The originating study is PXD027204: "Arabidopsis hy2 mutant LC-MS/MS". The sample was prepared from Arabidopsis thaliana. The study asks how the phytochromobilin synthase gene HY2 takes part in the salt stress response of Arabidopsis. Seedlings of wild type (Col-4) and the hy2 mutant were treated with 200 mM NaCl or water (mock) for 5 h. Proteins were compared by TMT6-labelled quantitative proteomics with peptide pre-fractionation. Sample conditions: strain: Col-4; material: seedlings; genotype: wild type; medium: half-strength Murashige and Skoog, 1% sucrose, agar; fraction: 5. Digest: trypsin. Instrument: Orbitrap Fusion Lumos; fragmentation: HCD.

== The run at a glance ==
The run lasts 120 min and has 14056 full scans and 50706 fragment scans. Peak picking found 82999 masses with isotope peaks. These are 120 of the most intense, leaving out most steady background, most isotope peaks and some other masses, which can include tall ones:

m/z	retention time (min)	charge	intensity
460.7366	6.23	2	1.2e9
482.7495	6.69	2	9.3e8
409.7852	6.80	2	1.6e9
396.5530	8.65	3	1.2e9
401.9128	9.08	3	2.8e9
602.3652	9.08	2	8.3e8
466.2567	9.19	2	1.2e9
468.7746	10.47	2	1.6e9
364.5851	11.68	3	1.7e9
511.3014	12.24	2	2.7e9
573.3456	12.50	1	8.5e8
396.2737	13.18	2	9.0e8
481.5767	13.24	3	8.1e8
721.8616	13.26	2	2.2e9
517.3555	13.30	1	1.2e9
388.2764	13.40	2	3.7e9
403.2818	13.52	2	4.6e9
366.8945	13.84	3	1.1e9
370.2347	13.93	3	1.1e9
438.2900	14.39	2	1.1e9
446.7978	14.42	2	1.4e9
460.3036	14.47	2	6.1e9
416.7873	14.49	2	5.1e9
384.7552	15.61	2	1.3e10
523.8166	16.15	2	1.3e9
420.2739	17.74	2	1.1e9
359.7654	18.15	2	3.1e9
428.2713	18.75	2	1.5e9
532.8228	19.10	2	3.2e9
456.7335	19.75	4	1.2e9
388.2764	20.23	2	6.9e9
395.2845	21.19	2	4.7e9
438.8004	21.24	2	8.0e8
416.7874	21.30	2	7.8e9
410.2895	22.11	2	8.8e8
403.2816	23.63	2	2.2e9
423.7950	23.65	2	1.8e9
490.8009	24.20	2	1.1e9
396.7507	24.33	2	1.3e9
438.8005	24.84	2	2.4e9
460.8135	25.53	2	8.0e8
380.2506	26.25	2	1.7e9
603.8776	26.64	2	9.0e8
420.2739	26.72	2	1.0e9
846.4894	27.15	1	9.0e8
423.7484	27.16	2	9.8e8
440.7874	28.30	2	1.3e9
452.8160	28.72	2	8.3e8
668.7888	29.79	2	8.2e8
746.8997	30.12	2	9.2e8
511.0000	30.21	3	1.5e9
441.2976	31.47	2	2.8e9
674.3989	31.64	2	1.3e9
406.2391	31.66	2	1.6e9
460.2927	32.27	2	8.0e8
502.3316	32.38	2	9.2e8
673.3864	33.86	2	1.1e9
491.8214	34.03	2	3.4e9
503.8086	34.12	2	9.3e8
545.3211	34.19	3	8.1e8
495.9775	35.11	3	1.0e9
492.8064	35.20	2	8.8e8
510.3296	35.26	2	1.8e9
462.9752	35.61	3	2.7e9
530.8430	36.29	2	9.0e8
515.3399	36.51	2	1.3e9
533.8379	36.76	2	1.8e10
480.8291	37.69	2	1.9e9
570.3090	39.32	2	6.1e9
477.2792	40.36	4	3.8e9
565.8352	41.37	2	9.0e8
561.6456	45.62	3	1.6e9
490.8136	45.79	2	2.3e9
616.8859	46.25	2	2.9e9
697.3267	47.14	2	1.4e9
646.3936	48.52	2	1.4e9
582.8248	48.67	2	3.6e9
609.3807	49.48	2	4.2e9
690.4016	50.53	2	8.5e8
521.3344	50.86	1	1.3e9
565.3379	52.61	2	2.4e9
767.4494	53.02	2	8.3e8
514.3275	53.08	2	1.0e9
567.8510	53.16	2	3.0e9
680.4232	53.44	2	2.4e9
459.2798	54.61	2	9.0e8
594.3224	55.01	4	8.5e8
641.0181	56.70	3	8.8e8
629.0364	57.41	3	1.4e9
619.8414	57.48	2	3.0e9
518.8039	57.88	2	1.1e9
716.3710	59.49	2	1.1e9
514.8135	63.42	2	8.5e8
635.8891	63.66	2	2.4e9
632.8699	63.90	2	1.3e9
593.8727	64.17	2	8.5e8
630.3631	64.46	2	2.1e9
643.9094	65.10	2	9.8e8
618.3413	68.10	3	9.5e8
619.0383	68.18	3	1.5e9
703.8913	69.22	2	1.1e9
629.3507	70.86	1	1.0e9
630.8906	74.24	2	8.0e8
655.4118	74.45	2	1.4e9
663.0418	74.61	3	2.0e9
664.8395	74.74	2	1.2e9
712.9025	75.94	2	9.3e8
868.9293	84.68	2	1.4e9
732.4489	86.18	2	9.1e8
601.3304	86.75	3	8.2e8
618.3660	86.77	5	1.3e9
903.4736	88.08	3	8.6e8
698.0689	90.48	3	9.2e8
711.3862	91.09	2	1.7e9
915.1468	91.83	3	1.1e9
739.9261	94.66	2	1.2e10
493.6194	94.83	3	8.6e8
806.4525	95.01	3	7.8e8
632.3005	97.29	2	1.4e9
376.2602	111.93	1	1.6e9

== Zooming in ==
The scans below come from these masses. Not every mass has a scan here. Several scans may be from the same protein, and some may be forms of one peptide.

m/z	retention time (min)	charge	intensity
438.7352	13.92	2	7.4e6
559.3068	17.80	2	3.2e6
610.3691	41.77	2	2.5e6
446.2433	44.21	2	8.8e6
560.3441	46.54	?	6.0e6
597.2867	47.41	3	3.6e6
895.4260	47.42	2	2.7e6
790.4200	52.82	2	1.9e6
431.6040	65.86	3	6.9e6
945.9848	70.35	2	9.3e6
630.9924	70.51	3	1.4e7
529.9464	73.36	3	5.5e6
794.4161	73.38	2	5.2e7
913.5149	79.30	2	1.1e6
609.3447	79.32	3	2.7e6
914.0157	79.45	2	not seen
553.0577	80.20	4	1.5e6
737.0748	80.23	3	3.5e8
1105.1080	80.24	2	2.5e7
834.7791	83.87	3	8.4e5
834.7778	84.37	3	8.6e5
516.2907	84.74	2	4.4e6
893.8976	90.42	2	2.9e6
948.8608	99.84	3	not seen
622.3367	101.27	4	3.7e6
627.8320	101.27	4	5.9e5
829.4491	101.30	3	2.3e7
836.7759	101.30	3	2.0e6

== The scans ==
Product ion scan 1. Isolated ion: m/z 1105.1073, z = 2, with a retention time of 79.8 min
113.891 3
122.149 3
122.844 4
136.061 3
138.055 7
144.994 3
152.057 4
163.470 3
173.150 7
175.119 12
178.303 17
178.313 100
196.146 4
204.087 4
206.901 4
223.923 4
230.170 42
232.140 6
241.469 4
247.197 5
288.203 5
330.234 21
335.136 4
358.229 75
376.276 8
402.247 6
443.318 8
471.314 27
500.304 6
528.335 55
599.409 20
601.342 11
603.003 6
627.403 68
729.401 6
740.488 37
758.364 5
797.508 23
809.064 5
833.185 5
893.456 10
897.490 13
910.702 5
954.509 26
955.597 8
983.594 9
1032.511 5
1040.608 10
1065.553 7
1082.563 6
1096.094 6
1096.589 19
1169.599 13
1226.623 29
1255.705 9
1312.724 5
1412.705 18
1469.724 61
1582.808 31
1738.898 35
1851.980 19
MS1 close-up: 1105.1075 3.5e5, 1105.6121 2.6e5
Best candidate: [+229.1629]-QIGVIGWGSQGPAQAQNLR
How sure: 0.99
Competing matches: nothing close
From: Ketol-acid reductoisomerase, chloroplastic (At3g58610, Q05758)
Matched peaks:
y_1+	175.119
tag ion	230.170
y_2+	288.203
a_1+	330.234
b_1+	358.229
y_3+	402.247
a_2+	443.318
b_2+	471.314
b_3+	528.335
a_4+	599.409
y_5+	601.342
b_4+	627.403
y_6+	729.401
b_5+	740.488
b_6+	797.508
y_8+	897.490
y_9+	954.509
a_7+	955.597
b_7+	983.594
b_8+	1040.608
y_10-NH3+	1065.553
y_10+	1082.563
prec-H2O++	1096.094
prec-NH3++	1096.589
y_11+	1169.599
y_12+	1226.623
b_10+	1255.705
b_11+	1312.724
y_13+	1412.705
y_14+	1469.724
y_15+	1582.808
y_17+	1738.898
y_18+	1851.980

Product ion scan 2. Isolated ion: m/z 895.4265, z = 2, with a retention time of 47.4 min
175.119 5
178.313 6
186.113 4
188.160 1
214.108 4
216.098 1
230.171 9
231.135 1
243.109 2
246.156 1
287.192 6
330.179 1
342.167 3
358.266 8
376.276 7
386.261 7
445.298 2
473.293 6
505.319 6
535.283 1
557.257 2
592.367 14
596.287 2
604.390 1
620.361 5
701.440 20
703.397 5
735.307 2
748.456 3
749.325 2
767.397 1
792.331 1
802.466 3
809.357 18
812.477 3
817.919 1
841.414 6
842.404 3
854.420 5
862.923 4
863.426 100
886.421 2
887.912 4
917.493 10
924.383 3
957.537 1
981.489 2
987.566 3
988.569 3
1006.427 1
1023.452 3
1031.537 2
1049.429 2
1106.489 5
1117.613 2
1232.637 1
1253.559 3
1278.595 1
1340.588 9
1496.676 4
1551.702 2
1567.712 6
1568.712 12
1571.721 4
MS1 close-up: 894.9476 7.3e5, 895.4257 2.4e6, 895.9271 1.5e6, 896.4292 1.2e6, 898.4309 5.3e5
Best candidate: [+229.1629]-GVSFM[+15.9949]VDNC[+57.0215]STTAR
How sure: 0.99
Competing matches: nothing close
From: Ketol-acid reductoisomerase, chloroplastic (At3g58610, Q05758)
Matched peaks:
y_1+	175.119
tag ion	230.171
y_2+	246.156
b_1+	287.192
y_3-NH3+	330.179
a_2+	358.266
b_2+	386.261
a_3+	445.298
b_3+	473.293
y_5+	535.283
a_4+	592.367
b_4+	620.361
b_5-CH4SO+	703.397
b_5+	767.397
y_7-NH3+	792.331
b_6-CH4SO+	802.466
y_7+	809.357
prec-CH4SO++	863.426
prec-H2O++	886.421
b_7-CH4SO+	917.493
y_8+	924.383
b_7+	981.489
y_9-NH3+	1006.427
y_9+	1023.452
b_8-CH4SO+	1031.537
y_10-CH4SO+	1106.489
y_11-CH4SO+	1253.559
b_10-CH4SO+	1278.595
y_12-CH4SO+	1340.588

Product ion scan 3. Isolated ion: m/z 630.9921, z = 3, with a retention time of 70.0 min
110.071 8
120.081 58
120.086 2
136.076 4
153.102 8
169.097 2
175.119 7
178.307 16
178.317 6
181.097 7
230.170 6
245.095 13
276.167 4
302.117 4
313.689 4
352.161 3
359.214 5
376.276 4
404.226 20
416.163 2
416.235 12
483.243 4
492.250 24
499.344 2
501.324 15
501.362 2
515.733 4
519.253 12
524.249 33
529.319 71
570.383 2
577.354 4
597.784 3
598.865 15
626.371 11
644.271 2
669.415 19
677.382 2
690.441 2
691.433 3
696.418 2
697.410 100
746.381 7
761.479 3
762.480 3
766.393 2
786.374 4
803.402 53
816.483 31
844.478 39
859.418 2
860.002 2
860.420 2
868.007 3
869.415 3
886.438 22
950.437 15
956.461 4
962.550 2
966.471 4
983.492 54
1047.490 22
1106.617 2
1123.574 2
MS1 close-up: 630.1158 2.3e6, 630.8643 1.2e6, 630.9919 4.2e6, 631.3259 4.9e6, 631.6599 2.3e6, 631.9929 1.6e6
Best candidate: [+229.1629]-EGLPAFPM[+15.9949]GNIDQTR
How sure: 0.99
Competing matches: nothing close
From: Ketol-acid reductoisomerase, chloroplastic (At3g58610, Q05758)
Matched peaks:
imm. F	120.081
int. PA	169.097
y_1+	175.119
tag ion	230.170
int. PM[+15.9949]	245.095
y_2+	276.167
int. PM[+15.9949]G	302.117
b_1+	359.214
y_3+	404.226
int. PM[+15.9949]GN	416.163
b_2+	416.235
y_9-CH4SO++	492.250
a_3+	501.324
y_9-NH3++	515.733
y_4+	519.253
y_9++	524.249
b_3+	529.319
y_10++	597.784
b_4+	626.371
int. PM[+15.9949]GNID	644.271
a_5+	669.415
b_5+	697.410
y_6+	746.381
y_7-NH3+	786.374
y_7+	803.402
a_6+	816.483
b_6+	844.478
y_8-CH4SO+	886.438
y_8+	950.437
y_9-CH4SO+	983.492
y_9+	1047.490

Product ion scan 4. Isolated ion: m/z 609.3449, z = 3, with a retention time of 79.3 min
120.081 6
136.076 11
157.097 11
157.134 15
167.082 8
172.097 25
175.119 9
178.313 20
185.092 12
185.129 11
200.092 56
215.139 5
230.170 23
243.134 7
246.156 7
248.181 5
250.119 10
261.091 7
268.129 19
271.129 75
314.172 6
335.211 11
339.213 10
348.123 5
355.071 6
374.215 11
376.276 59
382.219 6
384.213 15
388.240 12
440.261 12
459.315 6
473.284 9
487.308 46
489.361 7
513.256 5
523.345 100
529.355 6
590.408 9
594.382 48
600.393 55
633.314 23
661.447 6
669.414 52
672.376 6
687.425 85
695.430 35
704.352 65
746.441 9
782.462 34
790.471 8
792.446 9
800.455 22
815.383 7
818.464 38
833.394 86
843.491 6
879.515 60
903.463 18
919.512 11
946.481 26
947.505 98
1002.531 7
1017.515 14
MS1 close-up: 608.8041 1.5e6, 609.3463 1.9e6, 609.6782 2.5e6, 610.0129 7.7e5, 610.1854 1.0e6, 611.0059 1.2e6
Best candidate: [+229.1629]-SAVLSMEPSTAFK[+229.1629]
How sure: 0.99
Competing matches: nothing close
From: Small-subunit processome Utp12 domain-containing protein (AXX17_At5g10940, A0A178UCI2)
Matched peaks:
imm. F	120.081
int. PS-CO	157.097
int. PS-H2O	167.082
int. PS	185.092
tag ion	230.170
int. ME	261.091
y_4-H2O++	339.213
int. SME	348.123
y_1+	376.276
b_2+	388.240
y_6++	440.261
a_3+	459.315
b_3+	487.308
y_2+	523.345
y_3+	594.382
b_4+	600.393
b_5-H2O+	669.414
b_5+	687.425
y_4+	695.430
y_5+	782.462
a_6+	790.471
b_6-H2O+	800.455
b_6+	818.464
y_6+	879.515
a_7+	919.512
b_7+	947.505

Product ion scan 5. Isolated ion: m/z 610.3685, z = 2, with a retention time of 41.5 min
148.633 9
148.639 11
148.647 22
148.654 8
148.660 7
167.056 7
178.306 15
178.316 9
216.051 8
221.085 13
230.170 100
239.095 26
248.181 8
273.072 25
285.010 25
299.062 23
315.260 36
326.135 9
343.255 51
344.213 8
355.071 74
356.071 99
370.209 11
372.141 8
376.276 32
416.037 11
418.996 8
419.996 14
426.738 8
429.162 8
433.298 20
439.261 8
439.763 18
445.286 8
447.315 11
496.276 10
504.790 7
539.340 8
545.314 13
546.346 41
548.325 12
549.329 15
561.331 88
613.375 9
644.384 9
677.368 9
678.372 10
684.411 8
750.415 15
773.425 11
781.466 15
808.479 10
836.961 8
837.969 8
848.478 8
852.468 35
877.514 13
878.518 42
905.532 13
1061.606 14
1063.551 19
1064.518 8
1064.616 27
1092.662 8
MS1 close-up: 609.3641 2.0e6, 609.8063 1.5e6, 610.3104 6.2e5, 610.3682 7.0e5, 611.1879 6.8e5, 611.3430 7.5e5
Best candidate: [+229.1629]-LTAEEAK[+229.1629]
How sure: 0.50
Competing matches: [+229.1629]-DSLVEAK[+229.1629], probability 0.10
Different peptides fit this precursor.
Matched peaks (top candidate):
tag ion	230.170
a_1+	315.260
b_1+	343.255
y_1+	376.276
y_2+	447.315
b_4+	644.384
b_5+	773.425

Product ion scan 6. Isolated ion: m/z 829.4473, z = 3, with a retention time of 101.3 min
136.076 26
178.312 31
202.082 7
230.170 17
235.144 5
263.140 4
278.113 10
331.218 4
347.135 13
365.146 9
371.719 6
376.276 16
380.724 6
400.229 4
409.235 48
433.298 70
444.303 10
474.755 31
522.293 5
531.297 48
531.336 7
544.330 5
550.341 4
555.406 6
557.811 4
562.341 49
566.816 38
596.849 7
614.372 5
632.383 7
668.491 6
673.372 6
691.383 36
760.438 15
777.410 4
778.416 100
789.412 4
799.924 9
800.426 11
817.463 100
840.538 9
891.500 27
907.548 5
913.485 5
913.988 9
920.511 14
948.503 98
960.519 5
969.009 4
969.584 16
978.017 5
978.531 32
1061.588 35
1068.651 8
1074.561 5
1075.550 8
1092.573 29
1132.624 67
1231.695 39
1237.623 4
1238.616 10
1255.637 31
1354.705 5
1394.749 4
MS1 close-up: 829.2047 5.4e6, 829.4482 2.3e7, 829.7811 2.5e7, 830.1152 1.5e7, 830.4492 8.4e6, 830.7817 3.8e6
Best candidate: [+229.1629]-TISTQGMLAVYNSLSEEGK[+229.1629]
How sure: 0.99
Competing matches: nothing close
From: Ketol-acid reductoisomerase, chloroplastic (At3g58610, Q05758)
Matched peaks:
imm. Y	136.076
int. NS	202.082
tag ion	230.170
int. VY-CO	235.144
int. VY	263.140
int. YN	278.113
b_1+	331.218
int. YNS-H2O	347.135
int. YNS	365.146
y_1+	376.276
y_2+	433.298
b_2+	444.303
b_3+	531.336
y_3-H2O+	544.330
y_3+	562.341
b_4-H2O+	614.372
b_4+	632.383
y_4-H2O+	673.372
y_4+	691.383
b_5+	760.438
y_5+	778.416
b_6+	817.463
y_6+	891.500
a_7+	920.511
b_7+	948.503
y_7-H2O+	960.519
y_7+	978.531
b_8+	1061.588
y_8-H2O+	1074.561
y_8-NH3+	1075.550
y_8+	1092.573
b_9+	1132.624
b_10+	1231.695
y_9-H2O+	1237.623
y_9-NH3+	1238.616
y_9+	1255.637
y_10+	1354.705
b_11+	1394.749
Likely also present: [+229.1629]-LVLLGDEVYQQNIYQDERPFISSK[+229.1629]/4 at m/z 828.95, with y_3+ 550.341, b_3+ 555.406, b_4+ 668.491, b_6+ 840.538, y_6+ 907.548, b_7+ 969.584, b_8+ 1068.651

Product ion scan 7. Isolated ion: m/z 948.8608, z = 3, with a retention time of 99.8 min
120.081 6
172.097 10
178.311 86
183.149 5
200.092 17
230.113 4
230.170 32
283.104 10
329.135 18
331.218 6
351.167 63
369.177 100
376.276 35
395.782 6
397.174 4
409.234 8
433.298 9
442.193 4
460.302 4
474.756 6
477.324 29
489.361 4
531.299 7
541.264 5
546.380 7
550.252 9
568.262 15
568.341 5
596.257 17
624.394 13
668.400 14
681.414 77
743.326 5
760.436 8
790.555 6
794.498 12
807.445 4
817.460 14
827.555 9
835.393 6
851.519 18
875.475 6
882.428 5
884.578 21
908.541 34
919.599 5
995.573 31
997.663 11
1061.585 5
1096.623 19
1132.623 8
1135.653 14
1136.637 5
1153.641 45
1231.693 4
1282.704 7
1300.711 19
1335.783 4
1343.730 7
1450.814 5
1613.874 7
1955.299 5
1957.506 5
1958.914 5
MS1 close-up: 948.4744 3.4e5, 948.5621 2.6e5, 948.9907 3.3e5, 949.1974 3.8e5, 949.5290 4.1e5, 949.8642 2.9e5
Compared with scan 6, the neutral mass is about 358.24 Da heavier. Recurring here: that scan's b_1+, b_5+, b_6+, b_8+, b_9+, b_10+ and y_1+. Moved by the same mass: scan 6's y_8+ to 1450.814 (y_9+ here), y_9+ to 1613.874 (y_10+ here).
Best candidate: [+229.1629]-TISTQGMLAVYN[+0.9840]SLSEEGK[+229.1629]K[+229.1629]
How sure: 0.90
Competing matches: nothing close
From: Ketol-acid reductoisomerase, chloroplastic (At3g58610, Q05758)
Matched peaks:
tag ion	230.170
b_1+	331.218
y_1+	376.276
y_3++	395.782
y_4++	460.302
y_6++	568.341
y_8++	668.400
b_5+	760.436
y_3+	790.555
y_10++	807.445
b_6+	817.460
y_4+	919.599
b_8+	1061.585
b_9+	1132.623
b_10+	1231.693
y_8+	1335.783
y_9+	1450.814
y_10+	1613.874

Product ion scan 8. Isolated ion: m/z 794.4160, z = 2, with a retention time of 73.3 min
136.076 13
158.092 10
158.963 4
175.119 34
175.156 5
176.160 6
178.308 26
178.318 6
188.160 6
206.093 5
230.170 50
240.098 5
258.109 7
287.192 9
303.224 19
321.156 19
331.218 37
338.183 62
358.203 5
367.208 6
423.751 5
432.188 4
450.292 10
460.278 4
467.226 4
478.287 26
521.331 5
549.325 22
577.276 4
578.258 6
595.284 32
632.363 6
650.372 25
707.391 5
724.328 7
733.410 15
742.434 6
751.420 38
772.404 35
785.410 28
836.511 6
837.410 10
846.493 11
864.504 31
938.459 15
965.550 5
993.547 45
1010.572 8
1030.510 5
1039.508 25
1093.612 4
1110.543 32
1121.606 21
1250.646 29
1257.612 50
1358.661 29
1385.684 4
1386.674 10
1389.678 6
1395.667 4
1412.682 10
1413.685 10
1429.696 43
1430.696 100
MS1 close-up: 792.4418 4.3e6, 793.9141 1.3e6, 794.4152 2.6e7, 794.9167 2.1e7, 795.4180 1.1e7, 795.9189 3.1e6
Best candidate: [+229.1629]-TFATTLEQEYR
How sure: 0.99
Competing matches: nothing close
From: Ketol-acid reductoisomerase, chloroplastic (At3g58610, Q05758)
Matched peaks:
imm. Y	136.076
y_1-NH3+	158.092
y_1+	175.119
tag ion	230.170
int. EQ-H2O	240.098
int. EQ	258.109
a_1+	303.224
y_2-NH3+	321.156
b_1+	331.218
y_2+	338.183
a_2+	450.292
b_2-H2O+	460.278
y_3+	467.226
b_2+	478.287
a_3+	521.331
b_3+	549.325
y_4-H2O+	577.276
y_4-NH3+	578.258
y_4+	595.284
b_4-H2O+	632.363
b_4+	650.372
y_5+	724.328
b_5-H2O+	733.410
b_5+	751.420
prec-H2O++	785.410
a_6+	836.511
y_6+	837.410
b_6-H2O+	846.493
b_6+	864.504
y_7+	938.459
a_7+	965.550
b_7+	993.547
y_8+	1039.508
a_8+	1093.612
y_9+	1110.543
b_8+	1121.606
b_9+	1250.646
y_10+	1257.612

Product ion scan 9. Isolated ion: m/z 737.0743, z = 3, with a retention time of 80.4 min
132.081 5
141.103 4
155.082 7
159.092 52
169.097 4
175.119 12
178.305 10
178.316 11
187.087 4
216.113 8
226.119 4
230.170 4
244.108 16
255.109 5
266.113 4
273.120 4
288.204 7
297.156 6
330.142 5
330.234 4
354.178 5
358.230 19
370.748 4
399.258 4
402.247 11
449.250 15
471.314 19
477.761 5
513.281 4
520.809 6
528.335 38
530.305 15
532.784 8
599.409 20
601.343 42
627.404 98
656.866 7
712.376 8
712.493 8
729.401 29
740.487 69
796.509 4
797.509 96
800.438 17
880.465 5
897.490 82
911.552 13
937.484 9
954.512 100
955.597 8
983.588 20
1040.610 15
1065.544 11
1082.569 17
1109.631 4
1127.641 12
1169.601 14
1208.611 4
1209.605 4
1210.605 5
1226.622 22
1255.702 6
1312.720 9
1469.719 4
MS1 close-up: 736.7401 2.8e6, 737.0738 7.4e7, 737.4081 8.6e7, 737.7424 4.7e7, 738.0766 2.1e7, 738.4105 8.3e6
The same neutral mass as scan 1, in a different charge state. Shared peaks include that scan's y_5+, y_6+, y_8+, y_9+, y_10+, y_11+, y_12+ and y_14+.
Best candidate: [+229.1629]-QIGVIGWGSQGPAQAQNLR
How sure: 0.99
Competing matches: nothing close
From: Ketol-acid reductoisomerase, chloroplastic (At3g58610, Q05758)
Matched peaks:
int. PA-CO	141.103
int. GP	155.082
imm. W	159.092
int. PA	169.097
y_1+	175.119
int. GW-CO	216.113
int. GPA	226.119
tag ion	230.170
int. GW	244.108
int. GSQ-H2O	255.109
int. GSQ	273.120
y_2+	288.204
int. PAQ	297.156
int. GSQG	330.142
a_1+	330.234
int. QGPA	354.178
b_1+	358.230
y_3+	402.247
y_8++	449.250
b_2+	471.314
y_9++	477.761
y_4-NH3+	513.281
b_3+	528.335
y_4+	530.305
a_4+	599.409
y_5+	601.343
b_4+	627.404
y_6-NH3+	712.376
a_5+	712.493
y_6+	729.401
b_5+	740.487
b_6+	797.509
y_7+	800.438
y_8-NH3+	880.465
y_8+	897.490
y_9-NH3+	937.484
y_9+	954.512
a_7+	955.597
b_7+	983.588
b_8+	1040.610
y_10-NH3+	1065.544
y_10+	1082.569
b_9-H2O+	1109.631
b_9+	1127.641
y_11+	1169.601
y_12-H2O+	1208.611
y_12-NH3+	1209.605
y_12-NH3+ isotope	1210.605
y_12+	1226.622
b_10+	1255.702
b_11+	1312.720
y_14+	1469.719

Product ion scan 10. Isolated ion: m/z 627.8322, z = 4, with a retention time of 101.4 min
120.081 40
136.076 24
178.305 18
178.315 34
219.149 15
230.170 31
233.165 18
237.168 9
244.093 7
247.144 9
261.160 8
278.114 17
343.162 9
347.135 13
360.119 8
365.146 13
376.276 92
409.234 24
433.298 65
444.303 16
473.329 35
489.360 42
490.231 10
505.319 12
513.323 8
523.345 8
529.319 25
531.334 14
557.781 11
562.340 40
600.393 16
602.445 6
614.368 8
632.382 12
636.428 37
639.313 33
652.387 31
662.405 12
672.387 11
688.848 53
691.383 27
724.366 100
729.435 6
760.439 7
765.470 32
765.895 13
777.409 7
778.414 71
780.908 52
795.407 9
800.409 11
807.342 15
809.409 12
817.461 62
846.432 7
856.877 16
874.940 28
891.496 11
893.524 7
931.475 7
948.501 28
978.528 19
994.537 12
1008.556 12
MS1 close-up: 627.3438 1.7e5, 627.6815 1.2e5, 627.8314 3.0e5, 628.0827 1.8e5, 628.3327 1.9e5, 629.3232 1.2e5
Best candidate: not identified

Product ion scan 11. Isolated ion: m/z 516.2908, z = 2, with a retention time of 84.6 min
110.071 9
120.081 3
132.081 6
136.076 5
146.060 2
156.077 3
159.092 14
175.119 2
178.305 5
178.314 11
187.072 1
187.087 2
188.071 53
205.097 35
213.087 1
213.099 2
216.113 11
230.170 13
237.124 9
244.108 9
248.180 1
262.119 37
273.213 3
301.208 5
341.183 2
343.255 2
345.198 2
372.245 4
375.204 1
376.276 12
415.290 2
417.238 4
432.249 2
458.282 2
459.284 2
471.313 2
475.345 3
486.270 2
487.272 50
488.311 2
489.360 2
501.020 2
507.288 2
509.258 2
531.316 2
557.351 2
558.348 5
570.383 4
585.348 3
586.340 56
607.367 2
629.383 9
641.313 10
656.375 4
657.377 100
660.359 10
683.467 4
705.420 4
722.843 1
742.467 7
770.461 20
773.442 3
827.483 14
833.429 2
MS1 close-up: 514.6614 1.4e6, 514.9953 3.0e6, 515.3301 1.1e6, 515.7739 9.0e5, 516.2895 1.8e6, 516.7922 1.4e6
Best candidate: [+229.1629]-AADVALGW
How sure: 0.99
Competing matches: nothing close
From: Ketol-acid reductoisomerase, chloroplastic (At3g58610, Q05758)
Matched peaks:
imm. W	159.092
int. AD	187.072
y_1-H2O+	187.087
y_1+	205.097
tag ion	230.170
y_2-H2O+	244.108
y_2+	262.119
a_1+	273.213
b_1+	301.208
b_2+	372.245
y_3+	375.204
b_3+	487.272
prec-H2O++	507.288
a_4+	558.348
b_4+	586.340
a_5+	629.383
b_5+	657.377
a_6+	742.467
b_6+	770.461
b_7+	827.483

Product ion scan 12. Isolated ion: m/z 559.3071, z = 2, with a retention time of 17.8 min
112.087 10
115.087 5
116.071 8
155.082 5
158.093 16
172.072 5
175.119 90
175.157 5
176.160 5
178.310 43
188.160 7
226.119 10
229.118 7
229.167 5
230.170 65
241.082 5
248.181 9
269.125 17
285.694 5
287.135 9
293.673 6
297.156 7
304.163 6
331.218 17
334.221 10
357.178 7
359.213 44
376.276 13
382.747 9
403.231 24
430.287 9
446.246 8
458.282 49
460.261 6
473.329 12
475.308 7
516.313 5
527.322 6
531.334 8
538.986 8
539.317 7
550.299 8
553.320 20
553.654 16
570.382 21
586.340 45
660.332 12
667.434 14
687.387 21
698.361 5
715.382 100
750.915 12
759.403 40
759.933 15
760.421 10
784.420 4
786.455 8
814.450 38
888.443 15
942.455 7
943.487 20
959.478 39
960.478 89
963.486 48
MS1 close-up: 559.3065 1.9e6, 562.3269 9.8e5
Best candidate: [+229.1629]-EVQEVER
How sure: 0.98
Competing matches: nothing close
From: Pre-mRNA-processing protein 40C (PRP40C, Q9LT25)
Matched peaks:
imm. R-NH3	112.087
y_1-NH3+	158.093
y_1+	175.119
int. EV	229.118
tag ion	230.170
y_2-NH3+	287.135
y_2+	304.163
a_1+	331.218
int. VQE	357.178
b_1+	359.213
y_3+	403.231
a_2+	430.287
b_2+	458.282
prec-H2O++	550.299
b_3+	586.340
y_5+	660.332
a_4+	687.387
b_4-NH3+	698.361
b_4+	715.382
y_6+	759.403
a_5+	786.455
b_5+	814.450
b_6+	943.487

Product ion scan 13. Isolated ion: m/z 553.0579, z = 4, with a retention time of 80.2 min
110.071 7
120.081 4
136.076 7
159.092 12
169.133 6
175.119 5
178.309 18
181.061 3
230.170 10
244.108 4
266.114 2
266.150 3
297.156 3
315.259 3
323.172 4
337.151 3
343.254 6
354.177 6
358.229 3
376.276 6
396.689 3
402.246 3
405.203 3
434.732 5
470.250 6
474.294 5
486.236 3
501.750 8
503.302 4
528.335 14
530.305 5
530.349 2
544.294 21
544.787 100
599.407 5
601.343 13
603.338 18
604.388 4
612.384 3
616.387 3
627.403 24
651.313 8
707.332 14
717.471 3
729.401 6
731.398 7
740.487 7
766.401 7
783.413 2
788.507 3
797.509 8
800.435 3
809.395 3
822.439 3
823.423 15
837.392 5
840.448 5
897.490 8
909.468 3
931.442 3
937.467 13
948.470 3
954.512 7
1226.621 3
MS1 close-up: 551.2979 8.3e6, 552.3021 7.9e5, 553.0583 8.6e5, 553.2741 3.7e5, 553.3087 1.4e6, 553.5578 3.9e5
The same neutral mass as scan 9, in a different charge state and at about the same time. Recurring here: that scan's y_3+, y_4+, y_5+, y_6+, y_7+, y_8+, y_9+ and y_12+.
Best candidate: [+229.1629]-QIGVIGWGSQGPAQAQNLR
How sure: 0.99
Competing matches: nothing close
From: Ketol-acid reductoisomerase, chloroplastic (At3g58610, Q05758)
Matched peaks:
imm. W	159.092
y_1+	175.119
tag ion	230.170
int. PAQ	297.156
int. QGPA	354.177
b_1+	358.229
y_3+	402.246
b_3+	528.335
y_4+	530.305
a_4+	599.407
y_5+	601.343
b_4+	627.403
y_6+	729.401
b_5+	740.487
y_7-NH3+	783.413
b_6+	797.509
y_7+	800.435
y_8+	897.490
y_9+	954.512
y_12+	1226.621

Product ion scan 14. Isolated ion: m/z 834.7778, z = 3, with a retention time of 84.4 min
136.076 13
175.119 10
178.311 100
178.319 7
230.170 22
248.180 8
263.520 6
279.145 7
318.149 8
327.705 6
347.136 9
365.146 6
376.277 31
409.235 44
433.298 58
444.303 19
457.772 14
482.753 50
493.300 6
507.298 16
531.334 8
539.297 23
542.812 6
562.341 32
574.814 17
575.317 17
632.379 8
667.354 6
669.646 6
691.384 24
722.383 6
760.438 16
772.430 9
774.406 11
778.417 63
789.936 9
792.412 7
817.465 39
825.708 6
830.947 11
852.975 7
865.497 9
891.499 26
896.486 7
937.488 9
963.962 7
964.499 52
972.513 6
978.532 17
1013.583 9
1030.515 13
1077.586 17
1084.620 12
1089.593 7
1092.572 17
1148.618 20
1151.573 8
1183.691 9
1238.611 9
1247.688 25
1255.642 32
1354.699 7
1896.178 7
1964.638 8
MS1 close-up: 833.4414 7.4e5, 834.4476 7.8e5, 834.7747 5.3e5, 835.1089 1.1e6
Relative to scan 6, the neutral mass is about 15.99 Da heavier. Shared peaks include that scan's y_3+, y_4+, y_5+, y_6+, y_7+, y_8+, y_9+ and y_10+. Moved by the same mass: scan 6's b_7+ to 964.499, b_8+ to 1077.586, b_9+ to 1148.618, b_10+ to 1247.688.
Best candidate: [+229.1629]-TISTQGM[+15.9949]LAVYNSLSEEGK[+229.1629]
How sure: 0.99
Competing matches: nothing close
From: Ketol-acid reductoisomerase, chloroplastic (At3g58610, Q05758)
Matched peaks:
imm. Y	136.076
tag ion	230.170
int. GM[+15.9949]L	318.149
int. YNS-H2O	347.136
int. YNS	365.146
y_1+	376.277
y_2+	433.298
b_2+	444.303
b_3+	531.334
y_3+	562.341
b_4+	632.379
y_4+	691.384
b_5+	760.438
y_5+	778.417
b_6+	817.465
y_6+	891.499
b_7+	964.499
y_7+	978.532
b_8-CH4SO+	1013.583
b_8+	1077.586
b_9-CH4SO+	1084.620
y_8+	1092.572
b_9+	1148.618
b_10-CH4SO+	1183.691
y_9-NH3+	1238.611
b_10+	1247.688
y_9+	1255.642
y_10+	1354.699

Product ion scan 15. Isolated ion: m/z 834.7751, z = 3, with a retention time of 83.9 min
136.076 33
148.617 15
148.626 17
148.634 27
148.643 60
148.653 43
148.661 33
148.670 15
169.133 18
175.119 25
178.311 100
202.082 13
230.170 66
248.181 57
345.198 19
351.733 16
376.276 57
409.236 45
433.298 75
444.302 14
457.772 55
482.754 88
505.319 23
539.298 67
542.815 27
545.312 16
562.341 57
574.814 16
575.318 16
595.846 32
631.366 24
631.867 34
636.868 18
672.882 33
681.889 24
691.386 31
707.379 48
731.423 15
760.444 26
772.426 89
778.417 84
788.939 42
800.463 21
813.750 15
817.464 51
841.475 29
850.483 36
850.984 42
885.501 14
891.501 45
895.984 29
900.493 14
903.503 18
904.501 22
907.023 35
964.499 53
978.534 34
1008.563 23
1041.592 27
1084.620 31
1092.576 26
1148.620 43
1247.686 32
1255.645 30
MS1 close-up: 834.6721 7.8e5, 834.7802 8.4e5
Same precursor as scan 14. Recurring here: scan 14's y_2+, y_3+, y_4+, y_5+, y_6+, y_7+, y_8+ and y_9+.
Best candidate: [+229.1629]-TISTQGM[+15.9949]LAVYNSLSEEGK[+229.1629]
How sure: 0.99
Competing matches: nothing close
From: Ketol-acid reductoisomerase, chloroplastic (At3g58610, Q05758)
Matched peaks:
imm. Y	136.076
tag ion	230.170
y_1+	376.276
y_2+	433.298
b_2+	444.302
y_3-NH3+	545.312
y_3+	562.341
y_4+	691.386
b_5+	760.444
y_5+	778.417
b_6+	817.464
y_6+	891.501
b_7+	964.499
y_7+	978.534
b_9-CH4SO+	1084.620
y_8+	1092.576
b_9+	1148.620
b_10+	1247.686
y_9+	1255.645

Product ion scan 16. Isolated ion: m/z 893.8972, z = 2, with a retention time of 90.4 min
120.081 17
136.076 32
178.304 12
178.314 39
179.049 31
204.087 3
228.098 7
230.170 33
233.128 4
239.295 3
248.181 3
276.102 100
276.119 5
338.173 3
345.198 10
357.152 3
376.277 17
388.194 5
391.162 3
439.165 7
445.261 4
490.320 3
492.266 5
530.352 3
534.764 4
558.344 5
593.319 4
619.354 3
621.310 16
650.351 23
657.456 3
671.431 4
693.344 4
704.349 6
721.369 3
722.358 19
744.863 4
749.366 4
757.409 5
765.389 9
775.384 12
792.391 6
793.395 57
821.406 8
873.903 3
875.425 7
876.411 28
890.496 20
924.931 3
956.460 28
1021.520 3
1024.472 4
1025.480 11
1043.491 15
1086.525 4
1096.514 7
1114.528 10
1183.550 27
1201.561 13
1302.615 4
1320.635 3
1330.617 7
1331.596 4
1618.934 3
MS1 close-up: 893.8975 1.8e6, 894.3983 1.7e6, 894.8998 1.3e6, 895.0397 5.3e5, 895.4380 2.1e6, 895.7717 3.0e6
Best candidate: [+229.1629]-DFETAYSASFYPC[+57.0215]
How sure: 0.99
Competing matches: nothing close
From: Ketol-acid reductoisomerase, chloroplastic (At3g58610, Q05758)
Matched peaks:
imm. F	120.081
imm. Y	136.076
y_1+	179.049
tag ion	230.170
y_2+	276.102
b_1+	345.198
y_3+	439.165
b_2+	492.266
a_3+	593.319
b_3+	621.310
b_4-H2O+	704.349
b_4+	722.358
b_5-H2O+	775.384
b_5+	793.395
b_6+	956.460
b_7-H2O+	1025.480
b_7+	1043.491
b_8-H2O+	1096.514
b_8+	1114.528
b_9-H2O+	1183.550
b_9+	1201.561
b_10-H2O+	1330.617

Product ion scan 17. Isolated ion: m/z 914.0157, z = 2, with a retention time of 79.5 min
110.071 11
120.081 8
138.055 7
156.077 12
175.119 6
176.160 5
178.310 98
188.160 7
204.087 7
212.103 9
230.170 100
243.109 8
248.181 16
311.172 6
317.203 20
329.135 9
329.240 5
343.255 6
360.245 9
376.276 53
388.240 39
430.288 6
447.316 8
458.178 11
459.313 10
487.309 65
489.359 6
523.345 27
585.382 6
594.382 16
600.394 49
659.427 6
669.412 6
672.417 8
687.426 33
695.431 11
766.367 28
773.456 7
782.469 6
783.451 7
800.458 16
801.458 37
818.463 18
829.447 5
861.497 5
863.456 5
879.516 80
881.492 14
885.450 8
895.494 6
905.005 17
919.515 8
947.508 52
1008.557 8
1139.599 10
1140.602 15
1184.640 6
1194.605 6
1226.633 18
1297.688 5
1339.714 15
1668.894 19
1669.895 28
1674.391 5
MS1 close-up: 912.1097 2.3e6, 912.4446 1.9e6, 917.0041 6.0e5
Best candidate: [+229.1629]-SAVLSMEPSTAFK[+229.1629] picked at isotope +1
How sure: 0.99
Competing matches: nothing close
From: Small-subunit processome Utp12 domain-containing protein (AXX17_At5g10940, A0A178UCI2)
Matched peaks:
imm. F	120.081
tag ion	230.170
b_1+	317.203
a_2+	360.245
y_1+	376.276
b_2+	388.240
a_3+	459.313
b_3+	487.309
y_2+	523.345
y_3+	594.382
b_4+	600.394
a_5+	659.427
b_5-H2O+	669.412
b_5+	687.426
y_4+	695.431
y_5+	782.469
b_6-H2O+	800.458
b_6-H2O+ isotope	801.458
b_6+	818.463
y_6-H2O+	861.497
y_6+	879.516
prec-NH3++	905.005
a_7+	919.515
b_7+	947.508
y_7+	1008.557
y_8+	1139.599
y_8+ isotope	1140.602
y_9+	1226.633
y_10+	1339.714

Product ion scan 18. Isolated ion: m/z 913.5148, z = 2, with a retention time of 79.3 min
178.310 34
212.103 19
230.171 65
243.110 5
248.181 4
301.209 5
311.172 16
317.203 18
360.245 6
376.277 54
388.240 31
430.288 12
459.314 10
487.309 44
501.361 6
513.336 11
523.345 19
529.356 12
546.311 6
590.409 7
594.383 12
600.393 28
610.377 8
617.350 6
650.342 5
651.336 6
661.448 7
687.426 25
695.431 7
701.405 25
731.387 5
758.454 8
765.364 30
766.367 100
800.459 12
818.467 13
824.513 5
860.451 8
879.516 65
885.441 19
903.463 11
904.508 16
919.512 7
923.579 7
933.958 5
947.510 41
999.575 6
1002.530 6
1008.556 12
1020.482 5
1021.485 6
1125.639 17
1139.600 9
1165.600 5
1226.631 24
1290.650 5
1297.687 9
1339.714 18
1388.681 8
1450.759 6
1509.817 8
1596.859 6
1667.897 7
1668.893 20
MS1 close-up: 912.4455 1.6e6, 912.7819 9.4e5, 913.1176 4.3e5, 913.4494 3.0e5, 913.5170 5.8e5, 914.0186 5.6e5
Same neutral mass as scan 4, in a different charge state and at about the same time. Shared peaks include scan 4's b_5+, b_6+, b_7+, y_1+, y_2+, y_3+, y_4+ and y_6+.
Best candidate: [+229.1629]-SAVLSMEPSTAFK[+229.1629]
How sure: 0.99
Competing matches: nothing close
From: Small-subunit processome Utp12 domain-containing protein (AXX17_At5g10940, A0A178UCI2)
Matched peaks:
tag ion	230.171
b_1+	317.203
a_2+	360.245
y_1+	376.277
b_2+	388.240
a_3+	459.314
b_3+	487.309
y_2+	523.345
y_3+	594.383
b_4+	600.393
b_5+	687.426
y_4+	695.431
b_6-H2O+	800.459
b_6+	818.467
y_6+	879.516
prec-H2O++	904.508
a_7+	919.512
b_7+	947.510
y_7+	1008.556
y_8+	1139.600
y_9+	1226.631
y_10+	1339.714
b_12+	1450.759
y_12+	1509.817

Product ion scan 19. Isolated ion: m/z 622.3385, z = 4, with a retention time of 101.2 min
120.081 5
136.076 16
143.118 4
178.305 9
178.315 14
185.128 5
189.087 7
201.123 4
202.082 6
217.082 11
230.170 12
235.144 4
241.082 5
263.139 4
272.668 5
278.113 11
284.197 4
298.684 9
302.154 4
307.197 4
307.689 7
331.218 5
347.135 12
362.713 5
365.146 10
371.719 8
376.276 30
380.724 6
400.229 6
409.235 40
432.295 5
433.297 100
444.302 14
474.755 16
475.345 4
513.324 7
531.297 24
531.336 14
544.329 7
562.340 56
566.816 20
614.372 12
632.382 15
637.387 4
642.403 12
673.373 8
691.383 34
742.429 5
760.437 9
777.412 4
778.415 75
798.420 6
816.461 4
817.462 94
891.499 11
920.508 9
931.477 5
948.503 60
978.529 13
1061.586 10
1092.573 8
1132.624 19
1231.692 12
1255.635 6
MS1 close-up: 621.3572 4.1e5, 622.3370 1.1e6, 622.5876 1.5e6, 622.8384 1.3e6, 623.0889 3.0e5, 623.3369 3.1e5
The same neutral mass as scan 6, at another charge and at about the same time. Shared peaks include that scan's y_2+, y_3+, y_4+, y_5+, y_6+, y_7+, y_8+ and y_9+.
Best candidate: [+229.1629]-TISTQGMLAVYNSLSEEGK[+229.1629]
How sure: 0.99
Competing matches: nothing close
From: Ketol-acid reductoisomerase, chloroplastic (At3g58610, Q05758)
Matched peaks:
imm. Y	136.076
int. LA	185.128
int. ST	189.087
int. IS	201.123
int. NS	202.082
int. SE	217.082
tag ion	230.170
int. VY-CO	235.144
int. VY	263.139
y_3-H2O++	272.668
int. YN	278.113
int. LAV	284.197
int. GML	302.154
b_1+	331.218
int. YNS-H2O	347.135
int. YNS	365.146
y_1+	376.276
y_2+	433.297
b_2+	444.302
b_3-H2O+	513.324
b_3+	531.336
y_3-H2O+	544.329
y_3+	562.340
b_4-H2O+	614.372
b_4+	632.382
y_4-H2O+	673.373
y_4+	691.383
b_5-H2O+	742.429
b_5+	760.437
y_5+	778.415
b_6+	817.462
y_6+	891.499
a_7+	920.508
b_7-NH3+	931.477
b_7+	948.503
y_7+	978.529
b_8+	1061.586
y_8+	1092.573
b_9+	1132.624
b_10+	1231.692
y_9+	1255.635

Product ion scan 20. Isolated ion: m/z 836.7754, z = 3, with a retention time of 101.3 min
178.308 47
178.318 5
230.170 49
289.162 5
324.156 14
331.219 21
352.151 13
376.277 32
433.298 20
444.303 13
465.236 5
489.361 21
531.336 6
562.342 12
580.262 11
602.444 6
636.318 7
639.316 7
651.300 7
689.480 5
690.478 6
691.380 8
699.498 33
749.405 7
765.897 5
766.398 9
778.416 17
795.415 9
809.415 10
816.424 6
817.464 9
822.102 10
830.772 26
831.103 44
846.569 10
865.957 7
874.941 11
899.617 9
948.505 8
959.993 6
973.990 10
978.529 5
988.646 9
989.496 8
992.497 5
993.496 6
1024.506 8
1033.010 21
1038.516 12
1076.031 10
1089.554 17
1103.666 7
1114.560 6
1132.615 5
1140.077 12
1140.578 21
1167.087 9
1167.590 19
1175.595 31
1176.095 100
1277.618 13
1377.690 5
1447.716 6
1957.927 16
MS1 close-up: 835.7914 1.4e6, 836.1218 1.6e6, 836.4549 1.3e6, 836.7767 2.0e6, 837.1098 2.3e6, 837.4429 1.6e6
Best candidate: no peptide assigned

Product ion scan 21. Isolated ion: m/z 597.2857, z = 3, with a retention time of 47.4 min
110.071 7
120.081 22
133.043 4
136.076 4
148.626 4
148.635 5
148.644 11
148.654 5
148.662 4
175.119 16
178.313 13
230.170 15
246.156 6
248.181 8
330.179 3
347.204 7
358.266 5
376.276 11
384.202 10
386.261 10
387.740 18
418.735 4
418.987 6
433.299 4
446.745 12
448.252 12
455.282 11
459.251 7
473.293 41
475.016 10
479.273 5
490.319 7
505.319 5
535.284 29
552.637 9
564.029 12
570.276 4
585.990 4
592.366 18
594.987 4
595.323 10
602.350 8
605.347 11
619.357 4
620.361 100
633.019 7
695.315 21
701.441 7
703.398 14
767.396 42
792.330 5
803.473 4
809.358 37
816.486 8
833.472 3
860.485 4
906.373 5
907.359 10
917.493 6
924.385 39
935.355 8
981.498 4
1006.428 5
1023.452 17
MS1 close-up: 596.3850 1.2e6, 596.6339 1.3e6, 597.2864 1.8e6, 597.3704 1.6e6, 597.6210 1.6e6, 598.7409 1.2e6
The same neutral mass as scan 2, in a different charge state and at about the same time. Shared peaks include that scan's b_5+, b_7+, y_1+, y_2+, y_5+, y_7+, y_8+ and y_9+.
Best candidate: [+229.1629]-GVSFM[+15.9949]VDNC[+57.0215]STTAR
How sure: 0.99
Competing matches: nothing close
From: Ketol-acid reductoisomerase, chloroplastic (At3g58610, Q05758)
Matched peaks:
imm. F	120.081
imm. C(cam)	133.043
y_1+	175.119
tag ion	230.170
y_2+	246.156
y_3-NH3+	330.179
y_3+	347.204
a_2+	358.266
b_2+	386.261
y_4+	448.252
b_3-H2O+	455.282
b_3+	473.293
y_5+	535.284
a_4+	592.366
b_4-H2O+	602.350
b_4+	620.361
y_6+	695.315
b_5-CH4SO+	703.398
b_5+	767.396
y_7-NH3+	792.330
y_7+	809.358
y_8-H2O+	906.373
y_8-NH3+	907.359
b_7-CH4SO+	917.493
y_8+	924.385
b_7+	981.498
y_9-NH3+	1006.428
y_9+	1023.452

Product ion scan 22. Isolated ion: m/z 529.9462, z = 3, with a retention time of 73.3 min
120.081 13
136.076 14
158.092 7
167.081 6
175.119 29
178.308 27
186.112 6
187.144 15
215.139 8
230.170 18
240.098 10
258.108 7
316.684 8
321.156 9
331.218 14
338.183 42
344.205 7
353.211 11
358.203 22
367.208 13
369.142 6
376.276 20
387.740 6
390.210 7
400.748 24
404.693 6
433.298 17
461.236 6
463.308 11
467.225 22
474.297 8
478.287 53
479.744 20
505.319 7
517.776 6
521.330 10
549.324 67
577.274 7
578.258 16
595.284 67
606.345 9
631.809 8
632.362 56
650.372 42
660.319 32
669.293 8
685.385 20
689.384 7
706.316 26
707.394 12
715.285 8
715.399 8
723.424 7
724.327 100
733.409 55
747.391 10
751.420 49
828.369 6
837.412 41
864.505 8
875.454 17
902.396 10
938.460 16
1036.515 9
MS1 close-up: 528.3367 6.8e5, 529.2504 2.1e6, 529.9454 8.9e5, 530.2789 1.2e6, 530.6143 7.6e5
The same neutral mass as scan 8, at another charge and at about the same time. The peaks in common include that scan's b_6+, y_1+, y_2+, y_3+, y_4+, y_5+, y_6+ and y_7+.
Best candidate: [+229.1629]-TFATTLEQEYR
How sure: 0.99
Competing matches: nothing close
From: Ketol-acid reductoisomerase, chloroplastic (At3g58610, Q05758)
Matched peaks:
imm. F	120.081
imm. Y	136.076
y_1-NH3+	158.092
y_1+	175.119
int. TL-CO	187.144
int. TL	215.139
tag ion	230.170
int. EQ-H2O	240.098
int. EQ	258.108
y_2-NH3+	321.156
b_1+	331.218
y_2+	338.183
y_3+	467.225
b_2+	478.287
a_3+	521.330
b_3+	549.324
y_4-H2O+	577.274
y_4-NH3+	578.258
y_4+	595.284
b_4-H2O+	632.362
b_4+	650.372
y_5-H2O+	706.316
a_5+	723.424
y_5+	724.327
b_5-H2O+	733.409
b_5+	751.420
y_6+	837.412
b_6+	864.505
y_7+	938.460

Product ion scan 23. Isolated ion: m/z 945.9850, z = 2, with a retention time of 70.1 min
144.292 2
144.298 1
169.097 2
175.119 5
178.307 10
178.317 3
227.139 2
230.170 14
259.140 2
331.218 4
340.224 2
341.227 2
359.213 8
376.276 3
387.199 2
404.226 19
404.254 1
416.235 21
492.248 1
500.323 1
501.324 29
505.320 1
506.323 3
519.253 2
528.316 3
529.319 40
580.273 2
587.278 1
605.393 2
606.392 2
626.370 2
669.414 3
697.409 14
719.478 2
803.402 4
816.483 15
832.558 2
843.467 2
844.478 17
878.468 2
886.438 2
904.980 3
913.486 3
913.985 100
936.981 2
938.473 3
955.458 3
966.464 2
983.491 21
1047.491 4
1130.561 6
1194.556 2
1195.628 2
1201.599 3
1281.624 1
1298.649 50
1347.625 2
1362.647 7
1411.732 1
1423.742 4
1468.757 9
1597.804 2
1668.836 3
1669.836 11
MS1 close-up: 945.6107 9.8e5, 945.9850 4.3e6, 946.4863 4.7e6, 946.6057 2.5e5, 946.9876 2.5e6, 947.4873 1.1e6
Same neutral mass as scan 3, at another charge and at about the same time. The peaks in common include that scan's b_4+, b_5+, b_6+, y_1+, y_3+, y_4+, y_7+ and y_9+.
Best candidate: [+229.1629]-EGLPAFPM[+15.9949]GNIDQTR
How sure: 0.99
Competing matches: nothing close
From: Ketol-acid reductoisomerase, chloroplastic (At3g58610, Q05758)
Matched peaks:
y_1+	175.119
tag ion	230.170
y_2-NH3+	259.140
a_1+	331.218
b_1+	359.213
y_3-NH3+	387.199
y_3+	404.226
b_2+	416.235
a_3+	501.324
y_4+	519.253
b_3+	529.319
b_4+	626.370
a_5+	669.414
b_5+	697.409
y_7+	803.402
a_6+	816.483
b_6+	844.478
y_8-CH4SO+	886.438
prec-CH4SO++	913.985
prec-H2O++	936.981
y_9-CH4SO+	983.491
y_9+	1047.491
y_10-CH4SO+	1130.561
y_10+	1194.556
b_10-CH4SO+	1195.628
y_11-CH4SO+	1201.599
y_12-CH4SO+	1298.649
y_12+	1362.647
y_13-CH4SO+	1411.732
b_12-CH4SO+	1423.742
y_14-CH4SO+	1468.757

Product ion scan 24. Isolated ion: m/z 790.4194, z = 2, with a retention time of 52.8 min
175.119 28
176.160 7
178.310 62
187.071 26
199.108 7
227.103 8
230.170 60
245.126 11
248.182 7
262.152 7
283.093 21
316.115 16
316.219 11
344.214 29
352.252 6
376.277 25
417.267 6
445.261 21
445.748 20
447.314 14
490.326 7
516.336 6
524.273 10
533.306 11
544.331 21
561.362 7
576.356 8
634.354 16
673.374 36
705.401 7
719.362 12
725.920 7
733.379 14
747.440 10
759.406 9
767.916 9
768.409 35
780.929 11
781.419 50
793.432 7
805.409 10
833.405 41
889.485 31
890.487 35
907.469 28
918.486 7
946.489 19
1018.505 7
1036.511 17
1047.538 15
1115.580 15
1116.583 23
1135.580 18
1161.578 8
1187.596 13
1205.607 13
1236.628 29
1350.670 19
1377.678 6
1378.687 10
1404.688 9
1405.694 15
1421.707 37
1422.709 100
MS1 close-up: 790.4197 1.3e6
Best candidate: [+229.1629]-NTVEC[+57.0215]ITGTISR
How sure: 0.99
Competing matches: nothing close
From: Ketol-acid reductoisomerase, chloroplastic (At3g58610, Q05758)
Matched peaks:
y_1+	175.119
tag ion	230.170
y_2-NH3+	245.126
y_2+	262.152
a_1+	316.219
b_1+	344.214
a_2+	417.267
b_2+	445.261
a_3+	516.336
y_5+	533.306
b_3+	544.331
y_6+	634.354
b_4+	673.374
y_7+	747.440
prec-H2O++	781.419
a_5+	805.409
b_5+	833.405
y_8+	907.469
b_6+	946.489
y_9-H2O+	1018.505
y_9+	1036.511
b_7+	1047.538
y_10+	1135.580
b_9-H2O+	1187.596
b_9+	1205.607
y_11+	1236.628

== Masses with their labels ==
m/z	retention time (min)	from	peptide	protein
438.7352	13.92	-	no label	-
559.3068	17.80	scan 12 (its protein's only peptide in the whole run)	[+229.1629]-EVQEVER	PRP40C (rests on one peptide)
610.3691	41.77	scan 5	[+229.1629]-LTAEEAK[+229.1629] (only a guess)	-
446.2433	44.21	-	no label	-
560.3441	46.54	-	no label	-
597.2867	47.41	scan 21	[+229.1629]-GVSFM[+15.9949]VDNC[+57.0215]STTAR	At3g58610
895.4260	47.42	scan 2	[+229.1629]-GVSFM[+15.9949]VDNC[+57.0215]STTAR	At3g58610
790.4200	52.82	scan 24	[+229.1629]-NTVEC[+57.0215]ITGTISR	At3g58610
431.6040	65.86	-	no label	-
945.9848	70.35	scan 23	[+229.1629]-EGLPAFPM[+15.9949]GNIDQTR	At3g58610
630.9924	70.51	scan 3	[+229.1629]-EGLPAFPM[+15.9949]GNIDQTR	At3g58610
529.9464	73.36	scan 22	[+229.1629]-TFATTLEQEYR	At3g58610
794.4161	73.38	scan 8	[+229.1629]-TFATTLEQEYR	At3g58610
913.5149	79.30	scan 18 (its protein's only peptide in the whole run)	[+229.1629]-SAVLSMEPSTAFK[+229.1629]	Small-subunit processome Utp12 domain-containing protein (A0A178UCI2) (rests on one peptide)
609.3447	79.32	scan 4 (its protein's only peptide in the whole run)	[+229.1629]-SAVLSMEPSTAFK[+229.1629]	Small-subunit processome Utp12 domain-containing protein (A0A178UCI2) (rests on one peptide)
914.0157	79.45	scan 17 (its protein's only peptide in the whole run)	[+229.1629]-SAVLSMEPSTAFK[+229.1629] picked at isotope +1	Small-subunit processome Utp12 domain-containing protein (A0A178UCI2) (rests on one peptide)
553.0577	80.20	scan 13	[+229.1629]-QIGVIGWGSQGPAQAQNLR	At3g58610
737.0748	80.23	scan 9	[+229.1629]-QIGVIGWGSQGPAQAQNLR	At3g58610
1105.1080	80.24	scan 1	[+229.1629]-QIGVIGWGSQGPAQAQNLR	At3g58610
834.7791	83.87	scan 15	[+229.1629]-TISTQGM[+15.9949]LAVYNSLSEEGK[+229.1629]	At3g58610
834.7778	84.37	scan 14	[+229.1629]-TISTQGM[+15.9949]LAVYNSLSEEGK[+229.1629]	At3g58610
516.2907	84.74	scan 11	[+229.1629]-AADVALGW	At3g58610
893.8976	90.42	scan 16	[+229.1629]-DFETAYSASFYPC[+57.0215]	At3g58610
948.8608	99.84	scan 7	[+229.1629]-TISTQGMLAVYN[+0.9840]SLSEEGK[+229.1629]K[+229.1629]	At3g58610
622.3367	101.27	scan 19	[+229.1629]-TISTQGMLAVYNSLSEEGK[+229.1629]	At3g58610
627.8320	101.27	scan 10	no label	-
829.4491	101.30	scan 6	[+229.1629]-TISTQGMLAVYNSLSEEGK[+229.1629]	At3g58610
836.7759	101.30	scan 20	no label	-

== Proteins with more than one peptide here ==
- Scans 1, 2, 3, 6, 7, 8, 9, 11, 13, 14, 15, 16, 19, 21, 22, 23 and 24: 9 peptides of Ketol-acid reductoisomerase, chloroplastic (At3g58610, Q05758). These scans cover residues 121-139, 281-288, 297-307, 345-389, 420-434 and 503-516 of its 591 residues.